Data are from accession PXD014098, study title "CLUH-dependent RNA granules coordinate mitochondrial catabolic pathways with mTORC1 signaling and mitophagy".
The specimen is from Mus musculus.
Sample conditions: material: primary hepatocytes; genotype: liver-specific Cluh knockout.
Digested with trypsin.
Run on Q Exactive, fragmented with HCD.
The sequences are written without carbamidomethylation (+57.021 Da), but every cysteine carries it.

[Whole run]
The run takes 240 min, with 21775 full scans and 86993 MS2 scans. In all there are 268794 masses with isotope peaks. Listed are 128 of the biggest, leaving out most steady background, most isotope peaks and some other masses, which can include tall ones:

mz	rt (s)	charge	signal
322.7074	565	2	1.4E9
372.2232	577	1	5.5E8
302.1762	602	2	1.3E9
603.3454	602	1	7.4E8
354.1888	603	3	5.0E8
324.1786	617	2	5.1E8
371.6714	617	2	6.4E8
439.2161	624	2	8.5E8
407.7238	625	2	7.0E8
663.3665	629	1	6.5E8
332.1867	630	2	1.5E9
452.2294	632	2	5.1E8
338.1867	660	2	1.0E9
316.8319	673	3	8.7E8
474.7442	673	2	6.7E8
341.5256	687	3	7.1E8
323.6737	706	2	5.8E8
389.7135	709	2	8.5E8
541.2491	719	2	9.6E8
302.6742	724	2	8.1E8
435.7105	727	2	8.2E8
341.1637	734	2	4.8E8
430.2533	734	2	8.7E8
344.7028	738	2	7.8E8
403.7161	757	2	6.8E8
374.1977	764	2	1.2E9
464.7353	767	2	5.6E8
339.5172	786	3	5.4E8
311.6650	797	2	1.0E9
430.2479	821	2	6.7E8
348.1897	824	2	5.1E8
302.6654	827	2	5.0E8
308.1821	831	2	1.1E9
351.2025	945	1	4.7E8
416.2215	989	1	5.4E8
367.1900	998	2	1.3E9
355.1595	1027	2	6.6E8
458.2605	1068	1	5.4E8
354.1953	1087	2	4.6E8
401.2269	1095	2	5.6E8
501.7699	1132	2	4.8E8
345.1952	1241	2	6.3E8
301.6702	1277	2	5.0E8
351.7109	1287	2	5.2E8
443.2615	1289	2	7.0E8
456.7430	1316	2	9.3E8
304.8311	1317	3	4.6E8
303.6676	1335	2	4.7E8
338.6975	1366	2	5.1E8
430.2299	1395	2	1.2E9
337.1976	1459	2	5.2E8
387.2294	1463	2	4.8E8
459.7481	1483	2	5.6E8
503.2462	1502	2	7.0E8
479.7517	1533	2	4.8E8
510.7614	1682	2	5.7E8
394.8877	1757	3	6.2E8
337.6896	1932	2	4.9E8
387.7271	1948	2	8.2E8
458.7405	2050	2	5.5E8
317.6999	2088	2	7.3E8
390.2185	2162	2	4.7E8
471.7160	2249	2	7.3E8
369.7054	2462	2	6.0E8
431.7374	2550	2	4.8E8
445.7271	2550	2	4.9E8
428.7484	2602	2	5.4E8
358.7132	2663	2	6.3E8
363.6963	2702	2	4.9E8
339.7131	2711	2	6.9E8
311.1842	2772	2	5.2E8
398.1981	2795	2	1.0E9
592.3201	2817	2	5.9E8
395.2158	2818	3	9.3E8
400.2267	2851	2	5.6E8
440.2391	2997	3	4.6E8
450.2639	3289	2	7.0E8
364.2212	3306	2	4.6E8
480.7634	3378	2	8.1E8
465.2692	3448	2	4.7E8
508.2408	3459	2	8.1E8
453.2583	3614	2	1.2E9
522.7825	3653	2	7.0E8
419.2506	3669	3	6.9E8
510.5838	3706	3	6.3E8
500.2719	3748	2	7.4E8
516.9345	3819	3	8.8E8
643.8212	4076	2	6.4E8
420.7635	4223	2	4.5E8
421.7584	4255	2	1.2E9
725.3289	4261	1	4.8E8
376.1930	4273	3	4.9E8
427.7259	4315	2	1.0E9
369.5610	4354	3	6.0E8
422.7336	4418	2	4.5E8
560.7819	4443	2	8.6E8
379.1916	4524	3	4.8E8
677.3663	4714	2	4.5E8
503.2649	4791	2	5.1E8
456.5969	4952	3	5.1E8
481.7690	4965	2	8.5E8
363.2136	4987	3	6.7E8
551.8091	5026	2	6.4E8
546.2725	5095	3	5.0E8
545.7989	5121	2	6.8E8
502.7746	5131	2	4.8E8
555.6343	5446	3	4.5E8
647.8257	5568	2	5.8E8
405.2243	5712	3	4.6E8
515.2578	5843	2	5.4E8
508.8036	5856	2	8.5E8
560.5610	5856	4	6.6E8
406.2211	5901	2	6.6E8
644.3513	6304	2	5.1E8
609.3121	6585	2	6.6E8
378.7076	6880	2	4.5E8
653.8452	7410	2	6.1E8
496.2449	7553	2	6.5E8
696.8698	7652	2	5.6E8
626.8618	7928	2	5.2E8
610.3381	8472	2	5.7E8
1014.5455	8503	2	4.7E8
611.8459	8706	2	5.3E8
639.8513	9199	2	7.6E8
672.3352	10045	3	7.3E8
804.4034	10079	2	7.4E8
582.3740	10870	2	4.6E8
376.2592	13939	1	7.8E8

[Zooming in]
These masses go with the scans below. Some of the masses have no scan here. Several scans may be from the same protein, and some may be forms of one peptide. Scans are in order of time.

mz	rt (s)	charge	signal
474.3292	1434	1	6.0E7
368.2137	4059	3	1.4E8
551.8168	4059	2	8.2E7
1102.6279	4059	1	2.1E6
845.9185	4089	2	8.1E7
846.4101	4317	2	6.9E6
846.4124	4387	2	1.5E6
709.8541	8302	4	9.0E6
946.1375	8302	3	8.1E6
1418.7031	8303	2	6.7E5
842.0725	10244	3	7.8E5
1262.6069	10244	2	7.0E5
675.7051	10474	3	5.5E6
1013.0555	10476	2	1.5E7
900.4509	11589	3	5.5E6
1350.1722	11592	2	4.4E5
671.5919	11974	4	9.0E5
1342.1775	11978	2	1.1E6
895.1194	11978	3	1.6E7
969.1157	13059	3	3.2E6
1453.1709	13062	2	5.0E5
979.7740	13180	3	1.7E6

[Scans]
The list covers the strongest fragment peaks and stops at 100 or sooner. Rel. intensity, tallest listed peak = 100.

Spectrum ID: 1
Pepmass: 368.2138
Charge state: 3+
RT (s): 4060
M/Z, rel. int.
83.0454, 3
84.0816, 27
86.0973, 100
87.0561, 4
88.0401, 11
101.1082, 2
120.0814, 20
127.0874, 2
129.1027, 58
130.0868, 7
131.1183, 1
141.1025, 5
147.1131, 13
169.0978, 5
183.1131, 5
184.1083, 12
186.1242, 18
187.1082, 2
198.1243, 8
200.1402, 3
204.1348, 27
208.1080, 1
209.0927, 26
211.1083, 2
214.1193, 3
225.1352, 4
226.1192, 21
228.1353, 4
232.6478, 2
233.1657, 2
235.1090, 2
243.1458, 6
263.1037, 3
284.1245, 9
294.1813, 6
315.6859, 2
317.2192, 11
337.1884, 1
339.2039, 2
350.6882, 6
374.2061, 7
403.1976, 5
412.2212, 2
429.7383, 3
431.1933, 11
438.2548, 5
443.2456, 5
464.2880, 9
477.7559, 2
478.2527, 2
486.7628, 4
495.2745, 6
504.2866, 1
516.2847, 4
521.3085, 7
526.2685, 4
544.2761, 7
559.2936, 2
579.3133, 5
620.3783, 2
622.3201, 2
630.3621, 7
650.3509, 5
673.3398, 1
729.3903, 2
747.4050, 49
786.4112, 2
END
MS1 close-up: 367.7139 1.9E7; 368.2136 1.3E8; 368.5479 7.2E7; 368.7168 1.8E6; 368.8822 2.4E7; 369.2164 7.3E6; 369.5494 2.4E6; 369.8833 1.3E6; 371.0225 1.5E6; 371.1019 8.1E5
Peptide call: LNKPADFIGK [near certain, 99%]
From: Dimethylglycine dehydrogenase, mitochondrial (Dmgdh, Q9DBT9)
Annotation: 84.0816 = imm(K-NH3), 86.0973 = imm(L/I), 87.0561 = imm(N), 88.0401 = imm(D), 101.1082 = imm(K), 120.0814 = imm(F), 129.1027 = y1-H2O, 130.0868 = y1-NH3, 141.1025 = PA-CO internal, 147.1131 = y1, 169.0978 = PA internal, 186.1242 = y2-H2O, 187.1082 = y2-NH3, 200.1402 = a2, 204.1348 = y2, 211.1083 = b2-NH3, 228.1353 = b2, 232.6478 = y4++, 235.1090 = DF-CO internal, 243.1458 = NK internal, 263.1037 = DF internal, 284.1245 = PAD internal, 317.2192 = y3, 339.2039 = b3-NH3, 374.2061 = y7++, 412.2212 = KPAD internal, 429.7383 = y8-NH3++, 431.1933 = PADF internal, 438.2548 = y8++, 464.2880 = y4, 486.7628 = y9-NH3++, 495.2745 = y9++, 544.2761 = PADFI internal, 579.3133 = y5, 622.3201 = b6-NH3, 650.3509 = y6, 729.3903 = y7-H2O, 747.4050 = y7, 786.4112 = b7

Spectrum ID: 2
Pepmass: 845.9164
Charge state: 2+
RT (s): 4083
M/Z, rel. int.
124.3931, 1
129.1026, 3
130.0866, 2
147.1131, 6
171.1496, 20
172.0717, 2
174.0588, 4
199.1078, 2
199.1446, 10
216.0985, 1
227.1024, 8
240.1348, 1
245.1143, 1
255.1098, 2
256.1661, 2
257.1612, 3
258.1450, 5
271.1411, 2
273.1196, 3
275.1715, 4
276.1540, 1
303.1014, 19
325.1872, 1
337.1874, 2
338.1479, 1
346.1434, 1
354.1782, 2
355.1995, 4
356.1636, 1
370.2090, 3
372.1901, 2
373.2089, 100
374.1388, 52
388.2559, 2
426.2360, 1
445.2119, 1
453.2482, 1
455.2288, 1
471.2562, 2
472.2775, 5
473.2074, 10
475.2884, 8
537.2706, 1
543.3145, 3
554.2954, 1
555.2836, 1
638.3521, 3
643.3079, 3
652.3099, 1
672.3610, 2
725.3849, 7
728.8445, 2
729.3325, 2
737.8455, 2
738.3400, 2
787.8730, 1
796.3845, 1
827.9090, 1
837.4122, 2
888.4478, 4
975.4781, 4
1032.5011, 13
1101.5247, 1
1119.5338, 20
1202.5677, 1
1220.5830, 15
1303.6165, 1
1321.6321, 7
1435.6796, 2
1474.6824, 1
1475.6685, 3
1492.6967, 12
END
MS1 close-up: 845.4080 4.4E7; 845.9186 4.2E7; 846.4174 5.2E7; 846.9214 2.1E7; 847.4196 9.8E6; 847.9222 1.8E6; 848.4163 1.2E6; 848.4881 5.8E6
Peptide call: VVGNTTSGSYSYSIQK [near certain, 99%]
From: Dimethylglycine dehydrogenase, mitochondrial (Dmgdh, Q9DBT9)
Annotation: 129.1026 = y1-H2O, 130.0866 = y1-NH3, 147.1131 = y1, 171.1496 = a2, 172.0717 = GN internal, 199.1446 = b2, 216.0985 = NT internal, 255.1098 = GNT-H2O internal, 256.1661 = b3, 257.1612 = y2-H2O, 258.1450 = y2-NH3, 271.1411 = VGN internal, 273.1196 = GNT internal, 275.1715 = y2, 370.2090 = b4, 372.1901 = VGNT internal, 388.2559 = y3, 453.2482 = b5-H2O, 471.2562 = b5, 475.2884 = y4, 554.2954 = b6-H2O, 555.2836 = b6-NH3, 638.3521 = y5, 652.3099 = y12-H2O++, 725.3849 = y6, 737.8455 = y14-H2O++, 738.3400 = y14-NH3++, 787.8730 = y15-NH3++, 796.3845 = y15++, 837.4122 = p-NH3++, 888.4478 = y7, 975.4781 = y8, 1032.5011 = y9, 1101.5247 = y10-H2O, 1119.5338 = y10, 1202.5677 = y11-H2O, 1220.5830 = y11, 1303.6165 = y12-H2O, 1321.6321 = y12, 1435.6796 = y13, 1474.6824 = y14-H2O, 1475.6685 = y14-NH3, 1492.6967 = y14

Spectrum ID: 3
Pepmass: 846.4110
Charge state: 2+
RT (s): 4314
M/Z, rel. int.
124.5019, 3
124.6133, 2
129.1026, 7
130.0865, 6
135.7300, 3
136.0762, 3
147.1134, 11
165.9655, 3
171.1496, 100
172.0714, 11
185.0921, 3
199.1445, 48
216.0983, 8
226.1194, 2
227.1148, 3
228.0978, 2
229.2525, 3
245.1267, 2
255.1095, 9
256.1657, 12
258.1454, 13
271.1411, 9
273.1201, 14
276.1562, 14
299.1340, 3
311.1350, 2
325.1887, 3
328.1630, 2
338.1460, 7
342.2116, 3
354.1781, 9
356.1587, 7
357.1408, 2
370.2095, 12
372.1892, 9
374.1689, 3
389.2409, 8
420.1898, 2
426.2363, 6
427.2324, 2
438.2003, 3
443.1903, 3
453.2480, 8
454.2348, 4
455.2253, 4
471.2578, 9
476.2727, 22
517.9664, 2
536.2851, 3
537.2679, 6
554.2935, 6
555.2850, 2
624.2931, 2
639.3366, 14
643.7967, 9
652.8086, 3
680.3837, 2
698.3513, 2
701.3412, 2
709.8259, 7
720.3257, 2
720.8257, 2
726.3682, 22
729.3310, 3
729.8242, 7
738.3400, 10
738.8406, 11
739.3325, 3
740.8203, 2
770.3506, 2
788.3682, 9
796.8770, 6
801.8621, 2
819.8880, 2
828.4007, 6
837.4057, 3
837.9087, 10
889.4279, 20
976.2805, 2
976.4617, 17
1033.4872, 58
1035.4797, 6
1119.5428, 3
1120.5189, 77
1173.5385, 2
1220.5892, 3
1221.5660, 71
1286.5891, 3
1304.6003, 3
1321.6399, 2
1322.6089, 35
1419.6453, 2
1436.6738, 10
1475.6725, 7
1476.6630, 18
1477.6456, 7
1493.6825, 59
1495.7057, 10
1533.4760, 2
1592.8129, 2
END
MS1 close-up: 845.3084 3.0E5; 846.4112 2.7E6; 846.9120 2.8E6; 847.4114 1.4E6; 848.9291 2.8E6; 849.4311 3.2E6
Relative to scan 2, this peptide measures about 0.99 Da heavier. The peaks in common include that scan's b2, b3, b4, b5 and y1. Shifted by that mass: that scan's y2 to 276.1562, y3 to 389.2409, y4 to 476.2727, y5 to 639.3366, y6 to 726.3682.
Peptide call: VVGNTTSGSYSYSIQ[+0.9840]K [near certain, 99%]
From: Dimethylglycine dehydrogenase, mitochondrial (Dmgdh, Q9DBT9)
Annotation: 129.1026 = y1-H2O, 130.0865 = y1-NH3, 136.0762 = imm(Y), 147.1134 = y1, 171.1496 = a2, 172.0714 = GN internal, 199.1445 = b2, 216.0983 = NT internal, 255.1095 = GNT-H2O internal, 256.1657 = b3, 258.1454 = y2-H2O, 271.1411 = VGN internal, 273.1201 = GNT internal, 276.1562 = y2, 342.2116 = a4, 370.2095 = b4, 372.1892 = VGNT internal, 374.1689 = GNTT internal, 389.2409 = y3, 453.2480 = b5-H2O, 454.2348 = b5-NH3, 471.2578 = b5, 476.2727 = y4, 554.2935 = b6-H2O, 639.3366 = y5, 652.8086 = y12-H2O++, 698.3513 = b8-H2O, 709.8259 = y13-H2O++, 726.3682 = y6, 738.3400 = y14-H2O++, 738.8406 = y14-H2O++ isotope, 788.3682 = y15-NH3++, 796.8770 = y15++, 837.4057 = p-H2O++, 889.4279 = y7, 976.4617 = y8, 1033.4872 = y9, 1035.4797 = b11-H2O, 1120.5189 = y10, 1221.5660 = y11, 1304.6003 = y12-H2O, 1322.6089 = y12, 1475.6725 = y14-H2O, 1476.6630 = y14-NH3, 1493.6825 = y14

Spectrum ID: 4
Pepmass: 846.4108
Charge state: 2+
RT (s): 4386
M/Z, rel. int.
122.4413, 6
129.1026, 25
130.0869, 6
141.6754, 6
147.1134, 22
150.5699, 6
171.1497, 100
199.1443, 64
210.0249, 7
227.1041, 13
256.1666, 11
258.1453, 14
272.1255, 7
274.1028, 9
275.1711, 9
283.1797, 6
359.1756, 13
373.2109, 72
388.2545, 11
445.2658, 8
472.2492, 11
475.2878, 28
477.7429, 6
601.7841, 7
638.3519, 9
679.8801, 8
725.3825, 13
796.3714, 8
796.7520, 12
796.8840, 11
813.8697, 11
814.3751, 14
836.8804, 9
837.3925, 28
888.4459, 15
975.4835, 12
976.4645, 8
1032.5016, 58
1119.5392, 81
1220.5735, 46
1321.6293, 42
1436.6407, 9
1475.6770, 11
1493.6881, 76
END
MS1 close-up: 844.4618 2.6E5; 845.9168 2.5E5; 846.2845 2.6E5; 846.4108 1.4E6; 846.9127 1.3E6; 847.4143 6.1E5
The same precursor as scan 3. A modification may sit on another residue here, which would move the fragments between the two sites. Recurring here: that scan's b2, b3, y1, y14 and y15++.
Peptide call: VVGN[+0.9840]TTSGSYSYSIQK [near certain, 99%]
From: Dimethylglycine dehydrogenase, mitochondrial (Dmgdh, Q9DBT9)
Annotation: 129.1026 = y1-H2O, 130.0869 = y1-NH3, 147.1134 = y1, 171.1497 = a2, 199.1443 = b2, 256.1666 = b3, 258.1453 = y2-NH3, 272.1255 = VGN[+0.9840] internal, 274.1028 = GN[+0.9840]T internal, 275.1711 = y2, 388.2545 = y3, 472.2492 = b5, 475.2878 = y4, 601.7841 = y11-H2O++, 638.3519 = y5, 725.3825 = y6, 796.8840 = y15++, 837.3925 = p-H2O++, 888.4459 = y7, 975.4835 = y8, 1032.5016 = y9, 1119.5392 = y10, 1220.5735 = y11, 1321.6293 = y12, 1436.6407 = y13, 1475.6770 = y14-H2O, 1493.6881 = y14

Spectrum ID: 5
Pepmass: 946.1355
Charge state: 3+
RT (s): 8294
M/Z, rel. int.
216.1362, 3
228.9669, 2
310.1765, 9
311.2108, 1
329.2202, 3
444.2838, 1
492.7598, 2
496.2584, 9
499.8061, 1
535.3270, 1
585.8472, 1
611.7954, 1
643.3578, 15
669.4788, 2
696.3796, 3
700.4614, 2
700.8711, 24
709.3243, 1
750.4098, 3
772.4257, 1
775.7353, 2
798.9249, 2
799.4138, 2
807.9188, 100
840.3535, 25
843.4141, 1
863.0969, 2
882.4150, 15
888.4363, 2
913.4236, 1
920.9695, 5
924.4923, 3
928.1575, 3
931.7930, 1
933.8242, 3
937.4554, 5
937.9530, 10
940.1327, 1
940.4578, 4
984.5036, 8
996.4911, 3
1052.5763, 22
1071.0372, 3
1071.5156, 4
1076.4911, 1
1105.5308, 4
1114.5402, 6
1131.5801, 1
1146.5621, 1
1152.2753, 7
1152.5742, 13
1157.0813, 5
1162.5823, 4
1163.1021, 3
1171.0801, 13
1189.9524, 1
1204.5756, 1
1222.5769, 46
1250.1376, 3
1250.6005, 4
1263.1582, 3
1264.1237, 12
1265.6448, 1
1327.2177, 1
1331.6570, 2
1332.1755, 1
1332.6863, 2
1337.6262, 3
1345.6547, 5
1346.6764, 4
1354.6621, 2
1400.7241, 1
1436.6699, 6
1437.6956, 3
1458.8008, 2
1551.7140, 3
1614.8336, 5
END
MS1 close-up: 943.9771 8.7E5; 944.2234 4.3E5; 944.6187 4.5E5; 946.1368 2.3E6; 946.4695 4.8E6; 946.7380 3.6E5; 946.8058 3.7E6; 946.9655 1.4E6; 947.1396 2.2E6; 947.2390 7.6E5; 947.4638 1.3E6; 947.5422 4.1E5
Peptide call: RRLVCLTVATDDVDPEGNESIWYK [near certain, 99%]
From: Dimethylglycine dehydrogenase, mitochondrial (Dmgdh, Q9DBT9)
Annotation: 310.1765 = y2, 496.2584 = y3, 499.8061 = b8++, 535.3270 = b9++, 585.8472 = b10++, 611.7954 = y10++, 643.3578 = b11++, 696.3796 = y5, 700.8711 = b12++, 750.4098 = b13++, 798.9249 = b14-H2O++, 799.4138 = b14-NH3++, 807.9188 = b14++, 920.9695 = b16++, 940.1327 = p-H2O+++, 940.4578 = p-NH3+++, 996.4911 = y8, 1071.0372 = b19++, 1105.5308 = b20-H2O++, 1114.5402 = b20++, 1162.5823 = b21-NH3++, 1171.0801 = b21++, 1204.5756 = y10-H2O, 1222.5769 = y10, 1264.1237 = b22++, 1331.6570 = y23-H2O++, 1337.6262 = y11, 1345.6547 = b23++, 1400.7241 = b12, 1436.6699 = y12, 1551.7140 = y13, 1614.8336 = b14

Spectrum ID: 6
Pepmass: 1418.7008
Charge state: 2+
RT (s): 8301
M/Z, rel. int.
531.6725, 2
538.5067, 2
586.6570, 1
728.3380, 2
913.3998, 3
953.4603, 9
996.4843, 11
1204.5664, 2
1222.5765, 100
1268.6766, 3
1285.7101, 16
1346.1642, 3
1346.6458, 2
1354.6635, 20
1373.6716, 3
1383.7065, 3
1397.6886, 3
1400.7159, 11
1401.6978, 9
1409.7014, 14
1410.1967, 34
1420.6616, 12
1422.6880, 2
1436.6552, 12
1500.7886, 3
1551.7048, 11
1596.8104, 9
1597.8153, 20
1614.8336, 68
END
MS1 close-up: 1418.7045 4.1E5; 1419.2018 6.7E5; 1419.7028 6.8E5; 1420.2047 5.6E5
The same neutral mass as scan 5, at another charge and at about the same time. The peaks in common include scan 5's b14, y8, y10 and y13.
Peptide call: RRLVCLTVATDDVDPEGNESIWYK [toss-up, 60%]; or anything else [toss-up, 40%]
From: Dimethylglycine dehydrogenase, mitochondrial (Dmgdh, Q9DBT9), if the peptide is right
Annotation: 996.4843 = y8, 1204.5664 = y10-H2O, 1222.5765 = y10, 1268.6766 = b11-NH3, 1285.7101 = b11, 1383.7065 = b12-NH3, 1409.7014 = p-H2O++, 1410.1967 = p-NH3++, 1551.7048 = y13, 1596.8104 = b14-H2O, 1597.8153 = b14-NH3, 1614.8336 = b14

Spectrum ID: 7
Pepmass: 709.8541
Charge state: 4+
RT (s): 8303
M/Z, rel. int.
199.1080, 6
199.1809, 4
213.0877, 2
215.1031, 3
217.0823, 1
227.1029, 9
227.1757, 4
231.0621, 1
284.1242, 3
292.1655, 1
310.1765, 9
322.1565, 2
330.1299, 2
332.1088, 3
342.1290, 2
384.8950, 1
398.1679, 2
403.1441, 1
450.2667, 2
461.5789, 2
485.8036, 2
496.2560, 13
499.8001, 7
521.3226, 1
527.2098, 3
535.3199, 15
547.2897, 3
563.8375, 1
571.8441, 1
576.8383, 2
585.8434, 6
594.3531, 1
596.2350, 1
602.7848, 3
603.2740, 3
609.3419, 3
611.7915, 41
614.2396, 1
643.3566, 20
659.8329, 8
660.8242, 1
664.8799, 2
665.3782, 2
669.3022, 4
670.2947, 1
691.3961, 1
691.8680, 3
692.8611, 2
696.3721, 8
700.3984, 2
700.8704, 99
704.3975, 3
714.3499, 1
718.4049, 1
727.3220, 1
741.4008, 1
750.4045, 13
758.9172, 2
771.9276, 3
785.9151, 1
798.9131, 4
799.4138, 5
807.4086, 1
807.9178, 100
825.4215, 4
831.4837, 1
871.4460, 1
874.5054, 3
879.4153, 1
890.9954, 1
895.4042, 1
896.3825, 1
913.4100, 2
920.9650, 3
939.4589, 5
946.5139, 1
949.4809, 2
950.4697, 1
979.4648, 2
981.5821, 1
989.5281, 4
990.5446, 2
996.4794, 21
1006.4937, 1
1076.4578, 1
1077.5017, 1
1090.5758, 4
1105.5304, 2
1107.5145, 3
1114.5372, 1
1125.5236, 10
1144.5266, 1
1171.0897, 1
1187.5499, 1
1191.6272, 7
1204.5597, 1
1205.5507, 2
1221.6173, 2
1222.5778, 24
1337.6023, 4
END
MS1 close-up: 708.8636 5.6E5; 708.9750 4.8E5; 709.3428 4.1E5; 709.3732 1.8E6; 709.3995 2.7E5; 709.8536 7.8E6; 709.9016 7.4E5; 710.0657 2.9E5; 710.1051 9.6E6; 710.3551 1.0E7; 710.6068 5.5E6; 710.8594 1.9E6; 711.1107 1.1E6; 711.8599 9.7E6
Same neutral mass as scan 5, at another charge and at about the same time. Shared peaks include that scan's b20++, y2, y3, y5, y8, y10, y10++ and y11.
Peptide call: RRLVCLTVATDDVDPEGNESIWYK [near certain, 99%]
From: Dimethylglycine dehydrogenase, mitochondrial (Dmgdh, Q9DBT9)
Annotation: 199.1080 = PE-CO internal, 213.0877 = DP internal, 215.1031 = DV internal, 217.0823 = TD internal, 227.1029 = PE internal, 231.0621 = DD internal, 284.1242 = PEG internal, 292.1655 = y2-H2O, 310.1765 = y2, 330.1299 = DDV internal, 332.1088 = TDD internal, 342.1290 = DPE internal, 398.1679 = PEGN internal, 403.1441 = ATDD internal, 450.2667 = b7++, 496.2560 = y3, 499.8001 = b8++, 527.2098 = PEGNE internal, 535.3199 = b9++, 576.8383 = b10-H2O++, 585.8434 = b10++, 602.7848 = y10-H2O++, 603.2740 = y10-NH3++, 609.3419 = y4, 611.7915 = y10++, 614.2396 = PEGNES internal, 643.3566 = b11++, 669.3022 = y11++, 691.8680 = b12-H2O++, 696.3721 = y5, 700.8704 = b12++, 714.3499 = b19+++, 741.4008 = b13-H2O++, 750.4045 = b13++, 798.9131 = b14-H2O++, 799.4138 = b14-H2O++ isotope, 807.4086 = y6-H2O, 807.9178 = b14++, 825.4215 = y6, 920.9650 = b16++, 939.4589 = y7, 949.4809 = b17++, 996.4794 = y8, 1006.4937 = b18++, 1105.5304 = b20-H2O++, 1107.5145 = y9-H2O, 1114.5372 = b20++, 1125.5236 = y9, 1204.5597 = y10-H2O, 1205.5507 = y10-NH3, 1222.5778 = y10, 1337.6023 = y11

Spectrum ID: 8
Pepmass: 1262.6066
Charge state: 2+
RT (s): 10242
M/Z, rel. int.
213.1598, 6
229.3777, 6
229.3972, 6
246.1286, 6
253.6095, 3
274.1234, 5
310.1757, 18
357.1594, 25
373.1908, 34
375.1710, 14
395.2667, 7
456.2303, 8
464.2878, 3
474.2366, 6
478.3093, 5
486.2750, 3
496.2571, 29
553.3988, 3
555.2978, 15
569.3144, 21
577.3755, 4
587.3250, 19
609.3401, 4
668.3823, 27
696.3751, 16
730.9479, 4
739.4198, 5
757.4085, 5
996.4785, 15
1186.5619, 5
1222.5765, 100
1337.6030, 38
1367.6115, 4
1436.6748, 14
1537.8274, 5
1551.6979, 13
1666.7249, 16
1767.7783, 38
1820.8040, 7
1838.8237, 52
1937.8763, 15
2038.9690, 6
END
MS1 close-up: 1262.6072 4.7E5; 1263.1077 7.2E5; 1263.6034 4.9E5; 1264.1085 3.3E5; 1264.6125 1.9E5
Against scan 5, this peptide measures about 312.19 Da lighter. Recurring here: that scan's y2, y3, y5, y8, y10, y11, y12 and y13.
Peptide call: LVCLTVATDDVDPEGNESIWYK [near certain, 99%]
From: Dimethylglycine dehydrogenase, mitochondrial (Dmgdh, Q9DBT9)
Annotation: 213.1598 = b2, 246.1286 = CL-CO internal, 274.1234 = CL internal, 310.1757 = y2, 357.1594 = CLT-H2O internal, 373.1908 = b3, 375.1710 = CLT internal, 474.2366 = VCLT internal, 486.2750 = b4, 496.2571 = y3, 569.3144 = b5-H2O, 587.3250 = b5, 609.3401 = y4, 668.3823 = b6-H2O, 696.3751 = y5, 739.4198 = b7-H2O, 996.4785 = y8, 1222.5765 = y10, 1337.6030 = y11, 1436.6748 = y12, 1551.6979 = y13, 1666.7249 = y14, 1767.7783 = y15, 1820.8040 = y16-H2O, 1838.8237 = y16, 1937.8763 = y17

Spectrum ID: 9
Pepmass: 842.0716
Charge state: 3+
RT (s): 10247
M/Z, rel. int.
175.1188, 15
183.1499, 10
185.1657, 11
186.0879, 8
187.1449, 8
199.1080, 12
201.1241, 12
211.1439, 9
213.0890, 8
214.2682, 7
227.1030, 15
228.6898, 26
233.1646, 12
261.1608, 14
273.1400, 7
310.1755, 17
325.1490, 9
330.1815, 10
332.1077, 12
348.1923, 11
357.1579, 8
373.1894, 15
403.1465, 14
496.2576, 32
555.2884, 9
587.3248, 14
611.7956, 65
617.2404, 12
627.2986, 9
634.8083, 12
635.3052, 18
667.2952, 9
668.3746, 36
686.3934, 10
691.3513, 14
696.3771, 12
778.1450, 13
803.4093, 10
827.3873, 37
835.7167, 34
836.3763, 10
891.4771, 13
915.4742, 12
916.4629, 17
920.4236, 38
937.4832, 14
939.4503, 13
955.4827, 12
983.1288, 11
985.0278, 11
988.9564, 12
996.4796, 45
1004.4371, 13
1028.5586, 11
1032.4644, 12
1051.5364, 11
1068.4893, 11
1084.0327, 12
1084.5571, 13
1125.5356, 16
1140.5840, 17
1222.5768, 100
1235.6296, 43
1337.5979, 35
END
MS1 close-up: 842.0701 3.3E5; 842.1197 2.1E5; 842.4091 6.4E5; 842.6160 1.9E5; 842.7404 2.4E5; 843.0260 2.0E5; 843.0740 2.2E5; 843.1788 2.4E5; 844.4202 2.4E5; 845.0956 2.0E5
The same neutral mass as scan 8, in a different charge state and at about the same time. The peaks in common include scan 8's b3, b5, y2, y3, y5, y8, y10 and y11.
Peptide call: LVCLTVATDDVDPEGNESIWYK [near certain, 99%]
From: Dimethylglycine dehydrogenase, mitochondrial (Dmgdh, Q9DBT9)
Annotation: 185.1657 = a2, 310.1755 = y2, 332.1077 = TDD internal, 373.1894 = b3, 403.1465 = ATDD internal, 496.2576 = y3, 587.3248 = b5, 611.7956 = y10++, 668.3746 = b6-H2O, 686.3934 = b6, 696.3771 = y5, 836.3763 = p-NH3+++, 939.4503 = y7, 955.4827 = b9-H2O, 996.4796 = y8, 1125.5356 = y9, 1222.5768 = y10, 1337.5979 = y11

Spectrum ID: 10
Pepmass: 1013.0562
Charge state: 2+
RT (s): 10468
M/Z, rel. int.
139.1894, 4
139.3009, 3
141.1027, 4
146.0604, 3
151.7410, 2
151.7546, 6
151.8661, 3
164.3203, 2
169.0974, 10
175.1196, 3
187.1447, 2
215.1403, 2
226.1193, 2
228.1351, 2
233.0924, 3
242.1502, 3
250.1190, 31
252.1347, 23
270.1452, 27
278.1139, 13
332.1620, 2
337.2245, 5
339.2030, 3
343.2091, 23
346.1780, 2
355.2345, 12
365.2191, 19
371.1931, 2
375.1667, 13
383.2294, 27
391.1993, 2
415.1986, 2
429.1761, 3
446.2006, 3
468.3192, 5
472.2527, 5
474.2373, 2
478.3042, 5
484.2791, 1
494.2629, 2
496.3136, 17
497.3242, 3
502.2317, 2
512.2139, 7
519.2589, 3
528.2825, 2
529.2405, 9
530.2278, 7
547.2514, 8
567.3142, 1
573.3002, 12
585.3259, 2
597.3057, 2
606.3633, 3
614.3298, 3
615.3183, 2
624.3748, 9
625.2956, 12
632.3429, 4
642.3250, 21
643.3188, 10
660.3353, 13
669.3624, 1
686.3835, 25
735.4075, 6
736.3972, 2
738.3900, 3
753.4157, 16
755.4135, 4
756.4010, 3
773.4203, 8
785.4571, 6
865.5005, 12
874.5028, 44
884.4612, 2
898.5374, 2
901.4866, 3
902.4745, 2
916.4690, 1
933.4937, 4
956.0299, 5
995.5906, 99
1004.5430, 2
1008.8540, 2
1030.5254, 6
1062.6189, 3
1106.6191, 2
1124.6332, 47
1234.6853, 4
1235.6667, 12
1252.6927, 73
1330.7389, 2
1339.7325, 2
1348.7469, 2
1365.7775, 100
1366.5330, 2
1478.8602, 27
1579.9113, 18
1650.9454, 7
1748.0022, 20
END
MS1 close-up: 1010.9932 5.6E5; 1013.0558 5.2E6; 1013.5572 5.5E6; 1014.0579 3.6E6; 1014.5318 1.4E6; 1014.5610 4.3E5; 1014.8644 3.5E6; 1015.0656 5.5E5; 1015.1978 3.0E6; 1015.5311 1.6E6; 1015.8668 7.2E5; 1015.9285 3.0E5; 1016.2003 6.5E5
Peptide call: NYPATIIQEPLVLTEPAR [near certain, 99%]
From: Dimethylglycine dehydrogenase, mitochondrial (Dmgdh, Q9DBT9)
Annotation: 141.1027 = PA-CO internal, 169.0974 = PA internal, 175.1196 = y1, 187.1447 = TI-CO internal, 215.1403 = TI internal, 242.1502 = IQ internal, 250.1190 = a2, 252.1347 = PAT-H2O internal, 270.1452 = PAT internal, 278.1139 = b2, 332.1620 = YPA internal, 343.2091 = y3, 355.2345 = IIQ internal, 371.1931 = IQE internal, 375.1667 = b3, 383.2294 = PATI internal, 429.1761 = b4-NH3, 446.2006 = b4, 472.2527 = y4, 484.2791 = IIQE internal, 496.3136 = PATII internal, 519.2589 = a5, 529.2405 = b5-H2O, 530.2278 = b5-NH3, 547.2514 = b5, 573.3002 = y5, 624.3748 = PATIIQ internal, 632.3429 = a6, 642.3250 = b6-H2O, 660.3353 = b6, 669.3624 = y6-NH3, 686.3835 = y6, 755.4135 = b7-H2O, 756.4010 = b7-NH3, 773.4203 = b7, 785.4571 = y7, 865.5005 = y16-H2O++, 874.5028 = y16++, 884.4612 = b8-NH3, 898.5374 = y8, 901.4866 = b8, 956.0299 = y17++, 995.5906 = y9, 1004.5430 = p-NH3++, 1030.5254 = b9, 1106.6191 = y10-H2O, 1124.6332 = y10, 1234.6853 = y11-H2O, 1235.6667 = y11-NH3, 1252.6927 = y11, 1339.7325 = b12, 1348.7469 = y12-NH3, 1365.7775 = y12, 1478.8602 = y13, 1579.9113 = y14, 1650.9454 = y15, 1748.0022 = y16

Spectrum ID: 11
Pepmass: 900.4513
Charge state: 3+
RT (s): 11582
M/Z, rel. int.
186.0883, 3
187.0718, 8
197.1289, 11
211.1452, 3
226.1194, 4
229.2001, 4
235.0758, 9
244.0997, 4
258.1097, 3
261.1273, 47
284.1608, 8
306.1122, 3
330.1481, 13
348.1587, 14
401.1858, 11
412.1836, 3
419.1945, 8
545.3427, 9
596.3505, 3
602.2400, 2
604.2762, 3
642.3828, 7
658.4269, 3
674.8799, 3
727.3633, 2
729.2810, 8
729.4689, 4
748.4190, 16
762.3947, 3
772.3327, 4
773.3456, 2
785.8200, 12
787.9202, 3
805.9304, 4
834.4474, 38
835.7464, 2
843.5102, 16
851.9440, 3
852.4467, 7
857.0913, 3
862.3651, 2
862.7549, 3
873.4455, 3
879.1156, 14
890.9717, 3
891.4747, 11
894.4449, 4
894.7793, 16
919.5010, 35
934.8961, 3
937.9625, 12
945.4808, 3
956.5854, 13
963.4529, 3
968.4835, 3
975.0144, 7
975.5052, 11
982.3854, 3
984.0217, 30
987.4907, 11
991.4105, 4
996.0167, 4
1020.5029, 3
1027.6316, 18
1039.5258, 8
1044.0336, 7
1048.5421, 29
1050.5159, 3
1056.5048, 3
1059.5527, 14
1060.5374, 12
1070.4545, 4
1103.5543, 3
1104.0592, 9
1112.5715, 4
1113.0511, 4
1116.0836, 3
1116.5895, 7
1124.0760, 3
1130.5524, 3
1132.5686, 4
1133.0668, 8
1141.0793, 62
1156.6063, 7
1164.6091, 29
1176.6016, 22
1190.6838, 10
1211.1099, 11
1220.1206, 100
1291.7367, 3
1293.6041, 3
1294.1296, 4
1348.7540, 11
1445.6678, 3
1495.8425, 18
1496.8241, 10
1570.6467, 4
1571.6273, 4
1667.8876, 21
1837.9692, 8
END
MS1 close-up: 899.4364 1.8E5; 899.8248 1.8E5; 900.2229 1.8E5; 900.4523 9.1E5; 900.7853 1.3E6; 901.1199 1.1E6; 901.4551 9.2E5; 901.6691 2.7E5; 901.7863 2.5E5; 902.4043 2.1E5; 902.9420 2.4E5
Peptide call: IM[+15.9949]SAGQEEGIGDFGTYALNALRLEK [near certain, 99%]
From: Dimethylglycine dehydrogenase, mitochondrial (Dmgdh, Q9DBT9)
Annotation: 186.0883 = GQ internal, 187.0718 = EG internal, 197.1289 = b2-CH4SO, 235.0758 = M[+15.9949]S internal, 258.1097 = QE internal, 261.1273 = b2, 284.1608 = b3-CH4SO, 306.1122 = M[+15.9949]SA internal, 330.1481 = b3-H2O, 348.1587 = b3, 401.1858 = b4-H2O, 419.1945 = b4, 545.3427 = y4, 604.2762 = b6, 658.4269 = y5, 674.8799 = y12++, 729.4689 = y6, 748.4190 = y13++, 805.9304 = y14++, 834.4474 = y15++, 843.5102 = y7, 862.3651 = b8, 862.7549 = y24+++, 879.1156 = p-CH4SO+++, 890.9717 = y16++, 894.4449 = p-H2O+++, 894.7793 = p-NH3+++, 919.5010 = y17++, 956.5854 = y8, 975.0144 = y18-H2O++, 975.5052 = y18-NH3++, 984.0217 = y18++, 1027.6316 = y9, 1039.5258 = y19-H2O++, 1048.5421 = y19++, 1103.5543 = y20-H2O++, 1104.0592 = y20-NH3++, 1112.5715 = y20++, 1132.5686 = y21-NH3++, 1133.0668 = y21-NH3++ isotope, 1141.0793 = y21++, 1176.6016 = y22++, 1190.6838 = y10, 1211.1099 = y23-H2O++, 1220.1206 = y23++, 1291.7367 = y11, 1293.6041 = y24++, 1348.7540 = y12, 1445.6678 = b15-CH4SO, 1495.8425 = y13, 1667.8876 = y15, 1837.9692 = y17

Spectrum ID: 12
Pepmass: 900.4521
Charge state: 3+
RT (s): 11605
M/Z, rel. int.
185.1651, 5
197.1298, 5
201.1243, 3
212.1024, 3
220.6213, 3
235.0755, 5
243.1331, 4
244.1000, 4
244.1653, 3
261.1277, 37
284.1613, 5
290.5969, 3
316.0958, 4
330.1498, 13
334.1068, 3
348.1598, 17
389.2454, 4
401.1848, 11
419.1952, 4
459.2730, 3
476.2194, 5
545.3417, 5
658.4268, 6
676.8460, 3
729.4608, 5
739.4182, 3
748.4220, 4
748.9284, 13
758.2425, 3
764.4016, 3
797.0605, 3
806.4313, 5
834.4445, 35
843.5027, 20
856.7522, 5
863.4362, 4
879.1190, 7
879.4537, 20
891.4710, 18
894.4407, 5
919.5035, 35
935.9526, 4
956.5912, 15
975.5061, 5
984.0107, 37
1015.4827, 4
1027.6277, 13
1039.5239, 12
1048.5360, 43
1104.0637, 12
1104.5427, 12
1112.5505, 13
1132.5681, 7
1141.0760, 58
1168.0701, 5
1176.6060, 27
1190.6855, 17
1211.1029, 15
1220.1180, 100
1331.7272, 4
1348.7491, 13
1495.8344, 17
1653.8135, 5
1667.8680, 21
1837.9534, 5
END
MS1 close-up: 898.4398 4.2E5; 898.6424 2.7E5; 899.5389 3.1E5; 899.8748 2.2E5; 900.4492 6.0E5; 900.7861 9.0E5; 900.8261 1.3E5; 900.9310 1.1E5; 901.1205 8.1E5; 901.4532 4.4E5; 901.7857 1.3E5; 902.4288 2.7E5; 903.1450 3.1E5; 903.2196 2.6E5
Same precursor as scan 11 and at about the same time. Recurring here: that scan's y17, y17++, y18++, y19++, y20++, y21++, y22++ and y23++.
Peptide call: IM[+15.9949]SAGQEEGIGDFGTYALNALRLEK [near certain, 99%]
From: Dimethylglycine dehydrogenase, mitochondrial (Dmgdh, Q9DBT9)
Annotation: 197.1298 = b2-CH4SO, 235.0755 = M[+15.9949]S internal, 243.1331 = LE internal, 261.1277 = b2, 284.1613 = b3-CH4SO, 330.1498 = b3-H2O, 348.1598 = b3, 389.2454 = y3, 401.1848 = b4-H2O, 419.1952 = b4, 476.2194 = b5, 545.3417 = y4, 658.4268 = y5, 729.4608 = y6, 739.4182 = y13-H2O++, 748.4220 = y13++, 834.4445 = y15++, 843.5027 = y7, 879.1190 = p-CH4SO+++, 879.4537 = p-CH4SO+++ isotope, 894.4407 = p-H2O+++, 919.5035 = y17++, 956.5912 = y8, 975.5061 = y18-NH3++, 984.0107 = y18++, 1027.6277 = y9, 1039.5239 = y19-H2O++, 1048.5360 = y19++, 1104.0637 = y20-NH3++, 1112.5505 = y20++, 1132.5681 = y21-NH3++, 1141.0760 = y21++, 1168.0701 = y22-NH3++, 1176.6060 = y22++, 1190.6855 = y10, 1211.1029 = y23-H2O++, 1220.1180 = y23++, 1331.7272 = y12-NH3, 1348.7491 = y12, 1495.8344 = y13, 1667.8680 = y15, 1837.9534 = y17

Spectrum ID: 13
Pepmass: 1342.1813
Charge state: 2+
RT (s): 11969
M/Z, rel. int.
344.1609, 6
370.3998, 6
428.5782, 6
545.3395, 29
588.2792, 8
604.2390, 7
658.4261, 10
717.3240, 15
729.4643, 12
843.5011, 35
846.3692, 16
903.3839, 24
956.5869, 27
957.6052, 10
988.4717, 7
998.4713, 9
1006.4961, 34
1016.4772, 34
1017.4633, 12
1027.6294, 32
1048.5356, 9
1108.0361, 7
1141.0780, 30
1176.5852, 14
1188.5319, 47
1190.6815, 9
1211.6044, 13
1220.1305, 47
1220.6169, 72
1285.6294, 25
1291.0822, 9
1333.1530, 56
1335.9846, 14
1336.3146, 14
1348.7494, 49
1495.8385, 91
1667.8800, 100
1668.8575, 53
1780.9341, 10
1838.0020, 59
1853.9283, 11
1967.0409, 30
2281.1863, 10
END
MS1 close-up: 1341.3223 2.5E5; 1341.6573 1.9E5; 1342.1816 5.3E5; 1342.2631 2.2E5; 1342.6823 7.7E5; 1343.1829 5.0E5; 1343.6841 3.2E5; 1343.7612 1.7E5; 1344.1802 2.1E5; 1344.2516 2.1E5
Against scan 11, this peptide measures about 15.98 Da lighter. Shared peaks include that scan's y12, y13, y15, y17, y19++, y21++, y22++ and y23++. Moved by the same mass, divided by the ion's charge: that scan's b6 to 588.2792, b8 to 846.3692, y24++ to 1285.6294.
Peptide call: IMSAGQEEGIGDFGTYALNALRLEK [near certain, 99%]
From: Dimethylglycine dehydrogenase, mitochondrial (Dmgdh, Q9DBT9)
Annotation: 545.3395 = y4, 588.2792 = b6, 658.4261 = y5, 717.3240 = b7, 729.4643 = y6, 843.5011 = y7, 846.3692 = b8, 903.3839 = b9, 956.5869 = y8, 988.4717 = a10, 998.4713 = b10-H2O, 1016.4772 = b10, 1027.6294 = y9, 1048.5356 = y19++, 1141.0780 = y21++, 1176.5852 = y22++, 1188.5319 = b12, 1190.6815 = y10, 1211.6044 = y23-NH3++, 1220.1305 = y23++, 1285.6294 = y24++, 1333.1530 = p-H2O++, 1348.7494 = y12, 1495.8385 = y13, 1667.8800 = y15, 1780.9341 = y16, 1838.0020 = y17, 1967.0409 = y18, 2281.1863 = y21

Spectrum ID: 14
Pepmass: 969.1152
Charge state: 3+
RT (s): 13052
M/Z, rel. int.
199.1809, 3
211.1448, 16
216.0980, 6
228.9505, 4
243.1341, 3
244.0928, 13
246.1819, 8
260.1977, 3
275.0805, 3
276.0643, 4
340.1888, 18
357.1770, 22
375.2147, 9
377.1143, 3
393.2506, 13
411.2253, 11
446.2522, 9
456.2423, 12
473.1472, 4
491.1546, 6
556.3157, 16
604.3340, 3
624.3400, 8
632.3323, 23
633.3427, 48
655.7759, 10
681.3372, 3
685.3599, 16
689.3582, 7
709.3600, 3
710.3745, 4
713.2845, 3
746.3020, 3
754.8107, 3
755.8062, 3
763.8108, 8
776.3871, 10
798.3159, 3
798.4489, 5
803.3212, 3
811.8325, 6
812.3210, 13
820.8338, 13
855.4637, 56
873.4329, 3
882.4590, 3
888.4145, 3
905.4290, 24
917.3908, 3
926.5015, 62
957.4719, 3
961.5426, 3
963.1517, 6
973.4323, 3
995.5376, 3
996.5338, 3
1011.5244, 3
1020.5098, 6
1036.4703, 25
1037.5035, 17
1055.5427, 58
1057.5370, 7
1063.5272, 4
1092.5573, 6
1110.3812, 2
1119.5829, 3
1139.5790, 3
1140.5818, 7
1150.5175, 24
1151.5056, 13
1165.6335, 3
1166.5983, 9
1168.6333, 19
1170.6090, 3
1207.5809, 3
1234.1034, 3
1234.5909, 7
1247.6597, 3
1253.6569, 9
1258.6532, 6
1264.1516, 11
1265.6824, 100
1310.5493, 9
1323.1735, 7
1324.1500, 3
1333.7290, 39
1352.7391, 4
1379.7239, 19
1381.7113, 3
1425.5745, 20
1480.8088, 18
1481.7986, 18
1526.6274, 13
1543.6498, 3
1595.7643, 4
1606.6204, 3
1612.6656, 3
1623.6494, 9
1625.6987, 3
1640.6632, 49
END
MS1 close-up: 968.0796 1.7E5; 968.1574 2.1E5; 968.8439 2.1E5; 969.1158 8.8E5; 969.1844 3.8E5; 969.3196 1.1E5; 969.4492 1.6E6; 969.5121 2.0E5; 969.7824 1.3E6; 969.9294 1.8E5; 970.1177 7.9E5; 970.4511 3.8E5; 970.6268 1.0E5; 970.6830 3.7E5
Peptide call: AFRAWGSEMNCDTNPLEAGLEYFVK [near certain, 99%]
From: Dimethylglycine dehydrogenase, mitochondrial (Dmgdh, Q9DBT9)
Annotation: 211.1448 = PL internal, 216.0980 = TN internal, 243.1341 = LE internal, 246.1819 = y2, 275.0805 = NC internal, 276.0643 = CD internal, 340.1888 = PLE internal, 375.2147 = b3, 377.1143 = CDT internal, 393.2506 = y3, 411.2253 = PLEA internal, 446.2522 = b4, 491.1546 = NCDT internal, 556.3157 = y4, 604.3340 = a5, 624.3400 = y11-H2O++, 632.3323 = b5, 633.3427 = y11++, 655.7759 = b11++, 685.3599 = y5, 689.3582 = b6, 713.2845 = b12++, 754.8107 = b13-H2O++, 763.8108 = b13++, 776.3871 = b7, 798.4489 = y6, 811.8325 = b14-H2O++, 812.3210 = b14-NH3++, 820.8338 = b14++, 855.4637 = y7, 905.4290 = b8, 917.3908 = b16-NH3++, 926.5015 = y8, 1036.4703 = b9, 1055.5427 = y9, 1150.5175 = b10, 1168.6333 = y10, 1247.6597 = y11-H2O, 1265.6824 = y11, 1310.5493 = b11, 1379.7239 = y12, 1425.5745 = b12, 1526.6274 = b13, 1612.6656 = a14, 1623.6494 = b14-NH3, 1640.6632 = b14

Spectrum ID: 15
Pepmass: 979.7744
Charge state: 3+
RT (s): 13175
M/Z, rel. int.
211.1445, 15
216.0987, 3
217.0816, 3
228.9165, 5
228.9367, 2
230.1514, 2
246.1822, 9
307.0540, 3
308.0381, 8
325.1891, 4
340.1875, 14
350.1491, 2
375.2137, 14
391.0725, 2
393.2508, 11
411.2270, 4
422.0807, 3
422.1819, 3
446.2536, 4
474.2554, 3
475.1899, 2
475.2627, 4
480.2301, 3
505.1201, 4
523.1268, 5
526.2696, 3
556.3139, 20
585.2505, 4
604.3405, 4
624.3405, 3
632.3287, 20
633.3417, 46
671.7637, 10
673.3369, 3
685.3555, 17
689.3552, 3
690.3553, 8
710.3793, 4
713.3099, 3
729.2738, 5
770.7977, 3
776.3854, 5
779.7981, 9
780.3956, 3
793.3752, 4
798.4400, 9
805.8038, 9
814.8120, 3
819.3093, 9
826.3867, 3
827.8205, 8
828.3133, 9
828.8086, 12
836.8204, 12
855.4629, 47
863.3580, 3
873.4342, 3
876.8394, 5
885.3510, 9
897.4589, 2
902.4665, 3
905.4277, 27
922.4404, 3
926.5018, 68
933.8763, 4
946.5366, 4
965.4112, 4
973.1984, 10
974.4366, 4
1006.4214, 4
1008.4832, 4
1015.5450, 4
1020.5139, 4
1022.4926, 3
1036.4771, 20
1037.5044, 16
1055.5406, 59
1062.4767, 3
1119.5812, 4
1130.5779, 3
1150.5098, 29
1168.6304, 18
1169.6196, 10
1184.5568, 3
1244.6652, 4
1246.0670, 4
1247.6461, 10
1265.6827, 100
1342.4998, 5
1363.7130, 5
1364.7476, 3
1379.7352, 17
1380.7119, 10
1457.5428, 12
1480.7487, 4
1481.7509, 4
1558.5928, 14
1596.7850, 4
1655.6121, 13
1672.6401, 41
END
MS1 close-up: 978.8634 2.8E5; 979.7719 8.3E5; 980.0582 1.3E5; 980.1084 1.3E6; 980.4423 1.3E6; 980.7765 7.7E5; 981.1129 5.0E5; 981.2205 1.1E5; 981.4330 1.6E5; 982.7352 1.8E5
Peptide call: AFRAWGSEM[+31.9898]NCDTNPLEAGLEYFVK [long shot, 30%]; or anything else [likely, 70%]
From: Dimethylglycine dehydrogenase, mitochondrial (Dmgdh, Q9DBT9), if the peptide is right
Annotation: 211.1445 = PL internal, 216.0987 = TN internal, 217.0816 = SE internal, 246.1822 = y2, 325.1891 = NPL internal, 340.1875 = PLE internal, 375.2137 = b3, 393.2508 = y3, 411.2270 = PLEA internal, 446.2536 = b4, 556.3139 = y4, 624.3405 = y11-H2O++, 632.3287 = b5, 633.3417 = y11++, 671.7637 = b11++, 685.3555 = y5, 689.3552 = b6, 690.3553 = y12++, 729.2738 = b12++, 770.7977 = b13-H2O++, 776.3854 = b7, 779.7981 = b13++, 798.4400 = y6, 827.8205 = b14-H2O++, 828.3133 = b14-NH3++, 828.8086 = b14-NH3++ isotope, 836.8204 = b14++, 855.4629 = y7, 876.8394 = b15-NH3++, 885.3510 = b15++, 905.4277 = b8, 926.5018 = y8, 1006.4214 = b17++, 1055.5406 = y9, 1168.6304 = y10, 1247.6461 = y11-H2O, 1265.6827 = y11, 1379.7352 = y12, 1457.5428 = b12, 1480.7487 = y13, 1481.7509 = y13 isotope, 1558.5928 = b13, 1655.6121 = b14-NH3, 1672.6401 = b14

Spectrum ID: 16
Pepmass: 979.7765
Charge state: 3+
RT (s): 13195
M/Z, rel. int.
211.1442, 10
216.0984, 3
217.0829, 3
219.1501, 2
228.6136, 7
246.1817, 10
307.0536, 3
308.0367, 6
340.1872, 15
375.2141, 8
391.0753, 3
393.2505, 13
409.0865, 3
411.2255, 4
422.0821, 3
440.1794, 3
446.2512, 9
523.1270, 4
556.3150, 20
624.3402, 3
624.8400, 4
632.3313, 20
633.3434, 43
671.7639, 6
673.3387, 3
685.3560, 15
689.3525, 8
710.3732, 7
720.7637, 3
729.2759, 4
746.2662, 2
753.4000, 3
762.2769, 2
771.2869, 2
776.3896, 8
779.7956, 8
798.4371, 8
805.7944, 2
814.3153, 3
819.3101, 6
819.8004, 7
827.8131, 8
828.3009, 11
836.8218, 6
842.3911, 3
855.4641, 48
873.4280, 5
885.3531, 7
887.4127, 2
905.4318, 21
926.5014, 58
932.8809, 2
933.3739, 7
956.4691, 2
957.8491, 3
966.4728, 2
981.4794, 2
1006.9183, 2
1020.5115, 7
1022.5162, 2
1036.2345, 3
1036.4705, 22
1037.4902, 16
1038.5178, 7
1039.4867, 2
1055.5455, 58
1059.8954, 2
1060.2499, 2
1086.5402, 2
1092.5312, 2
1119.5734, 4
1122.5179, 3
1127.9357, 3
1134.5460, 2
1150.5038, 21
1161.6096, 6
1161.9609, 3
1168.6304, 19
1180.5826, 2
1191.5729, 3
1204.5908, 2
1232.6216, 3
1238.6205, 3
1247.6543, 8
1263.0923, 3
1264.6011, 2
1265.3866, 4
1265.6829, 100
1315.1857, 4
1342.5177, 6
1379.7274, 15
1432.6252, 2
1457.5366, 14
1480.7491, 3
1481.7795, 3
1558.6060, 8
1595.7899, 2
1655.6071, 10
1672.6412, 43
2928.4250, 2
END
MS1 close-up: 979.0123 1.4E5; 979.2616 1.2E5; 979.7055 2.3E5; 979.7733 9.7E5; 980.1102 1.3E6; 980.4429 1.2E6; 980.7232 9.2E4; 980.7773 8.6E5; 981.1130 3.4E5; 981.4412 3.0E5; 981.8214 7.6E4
Peptide call: AFRAWGSEM[+31.9898]NCDTNPLEAGLEYFVK [toss-up, 45%]; or anything else [toss-up, 55%]
From: Dimethylglycine dehydrogenase, mitochondrial (Dmgdh, Q9DBT9), if the peptide is right
Annotation: 211.1442 = PL internal, 216.0984 = TN internal, 217.0829 = SE internal, 246.1817 = y2, 340.1872 = PLE internal, 375.2141 = b3, 393.2505 = y3, 411.2255 = PLEA internal, 440.1794 = EYF internal, 446.2512 = b4, 556.3150 = y4, 624.3402 = y11-H2O++, 624.8400 = y11-NH3++, 632.3313 = b5, 633.3434 = y11++, 671.7639 = b11++, 685.3560 = y5, 689.3525 = b6, 720.7637 = b12-NH3++, 729.2759 = b12++, 771.2869 = b13-NH3++, 776.3896 = b7, 779.7956 = b13++, 798.4371 = y6, 827.8131 = b14-H2O++, 828.3009 = b14-NH3++, 836.8218 = b14++, 855.4641 = y7, 885.3531 = b15++, 887.4127 = b8-H2O, 905.4318 = b8, 926.5014 = y8, 932.8809 = b16-H2O++, 933.3739 = b16-NH3++, 1038.5178 = y9-NH3, 1055.5455 = y9, 1168.6304 = y10, 1247.6543 = y11-H2O, 1265.6829 = y11, 1342.5177 = b11, 1379.7274 = y12, 1457.5366 = b12, 1480.7491 = y13, 1558.6060 = b13, 1595.7899 = y14, 1655.6071 = b14-NH3, 1672.6412 = b14

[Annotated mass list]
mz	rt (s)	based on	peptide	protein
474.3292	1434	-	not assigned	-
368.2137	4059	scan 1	LNKPADFIGK	Dmgdh
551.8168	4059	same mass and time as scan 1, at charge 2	LNKPADFIGK	Dmgdh
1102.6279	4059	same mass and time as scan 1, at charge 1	LNKPADFIGK	Dmgdh
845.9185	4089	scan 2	VVGNTTSGSYSYSIQK	Dmgdh
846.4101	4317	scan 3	VVGNTTSGSYSYSIQ[+0.9840]K	Dmgdh
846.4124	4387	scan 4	VVGN[+0.9840]TTSGSYSYSIQK	Dmgdh
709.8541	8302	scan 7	RRLVCLTVATDDVDPEGNESIWYK	Dmgdh
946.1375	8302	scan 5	RRLVCLTVATDDVDPEGNESIWYK	Dmgdh
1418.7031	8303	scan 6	RRLVCLTVATDDVDPEGNESIWYK (uncertain)	Dmgdh, if the peptide is right
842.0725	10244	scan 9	LVCLTVATDDVDPEGNESIWYK	Dmgdh
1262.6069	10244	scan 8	LVCLTVATDDVDPEGNESIWYK	Dmgdh
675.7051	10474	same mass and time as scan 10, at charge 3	NYPATIIQEPLVLTEPAR	Dmgdh
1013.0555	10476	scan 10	NYPATIIQEPLVLTEPAR	Dmgdh
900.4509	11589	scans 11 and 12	IM[+15.9949]SAGQEEGIGDFGTYALNALRLEK	Dmgdh
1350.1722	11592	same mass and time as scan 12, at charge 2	IM[+15.9949]SAGQEEGIGDFGTYALNALRLEK	Dmgdh
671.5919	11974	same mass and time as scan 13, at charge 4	IMSAGQEEGIGDFGTYALNALRLEK	Dmgdh
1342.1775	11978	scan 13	IMSAGQEEGIGDFGTYALNALRLEK	Dmgdh
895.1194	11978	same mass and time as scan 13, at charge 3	IMSAGQEEGIGDFGTYALNALRLEK	Dmgdh
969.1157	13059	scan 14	AFRAWGSEMNCDTNPLEAGLEYFVK	Dmgdh
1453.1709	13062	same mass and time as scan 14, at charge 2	AFRAWGSEMNCDTNPLEAGLEYFVK	Dmgdh
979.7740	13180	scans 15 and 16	AFRAWGSEM[+31.9898]NCDTNPLEAGLEYFVK (only a guess)	Dmgdh, if the peptide is right

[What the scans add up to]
- Scans 1, 2, 3, 4, 5, 7, 8, 9, 10, 11, 12, 13 and 14: 7 peptides of Dimethylglycine dehydrogenase, mitochondrial (Dmgdh, Q9DBT9). These scans cover residues 691-750, 763-786, 789-804 and 830-847 of its 869 residues. Scans 6, 15 and 16 may belong here too.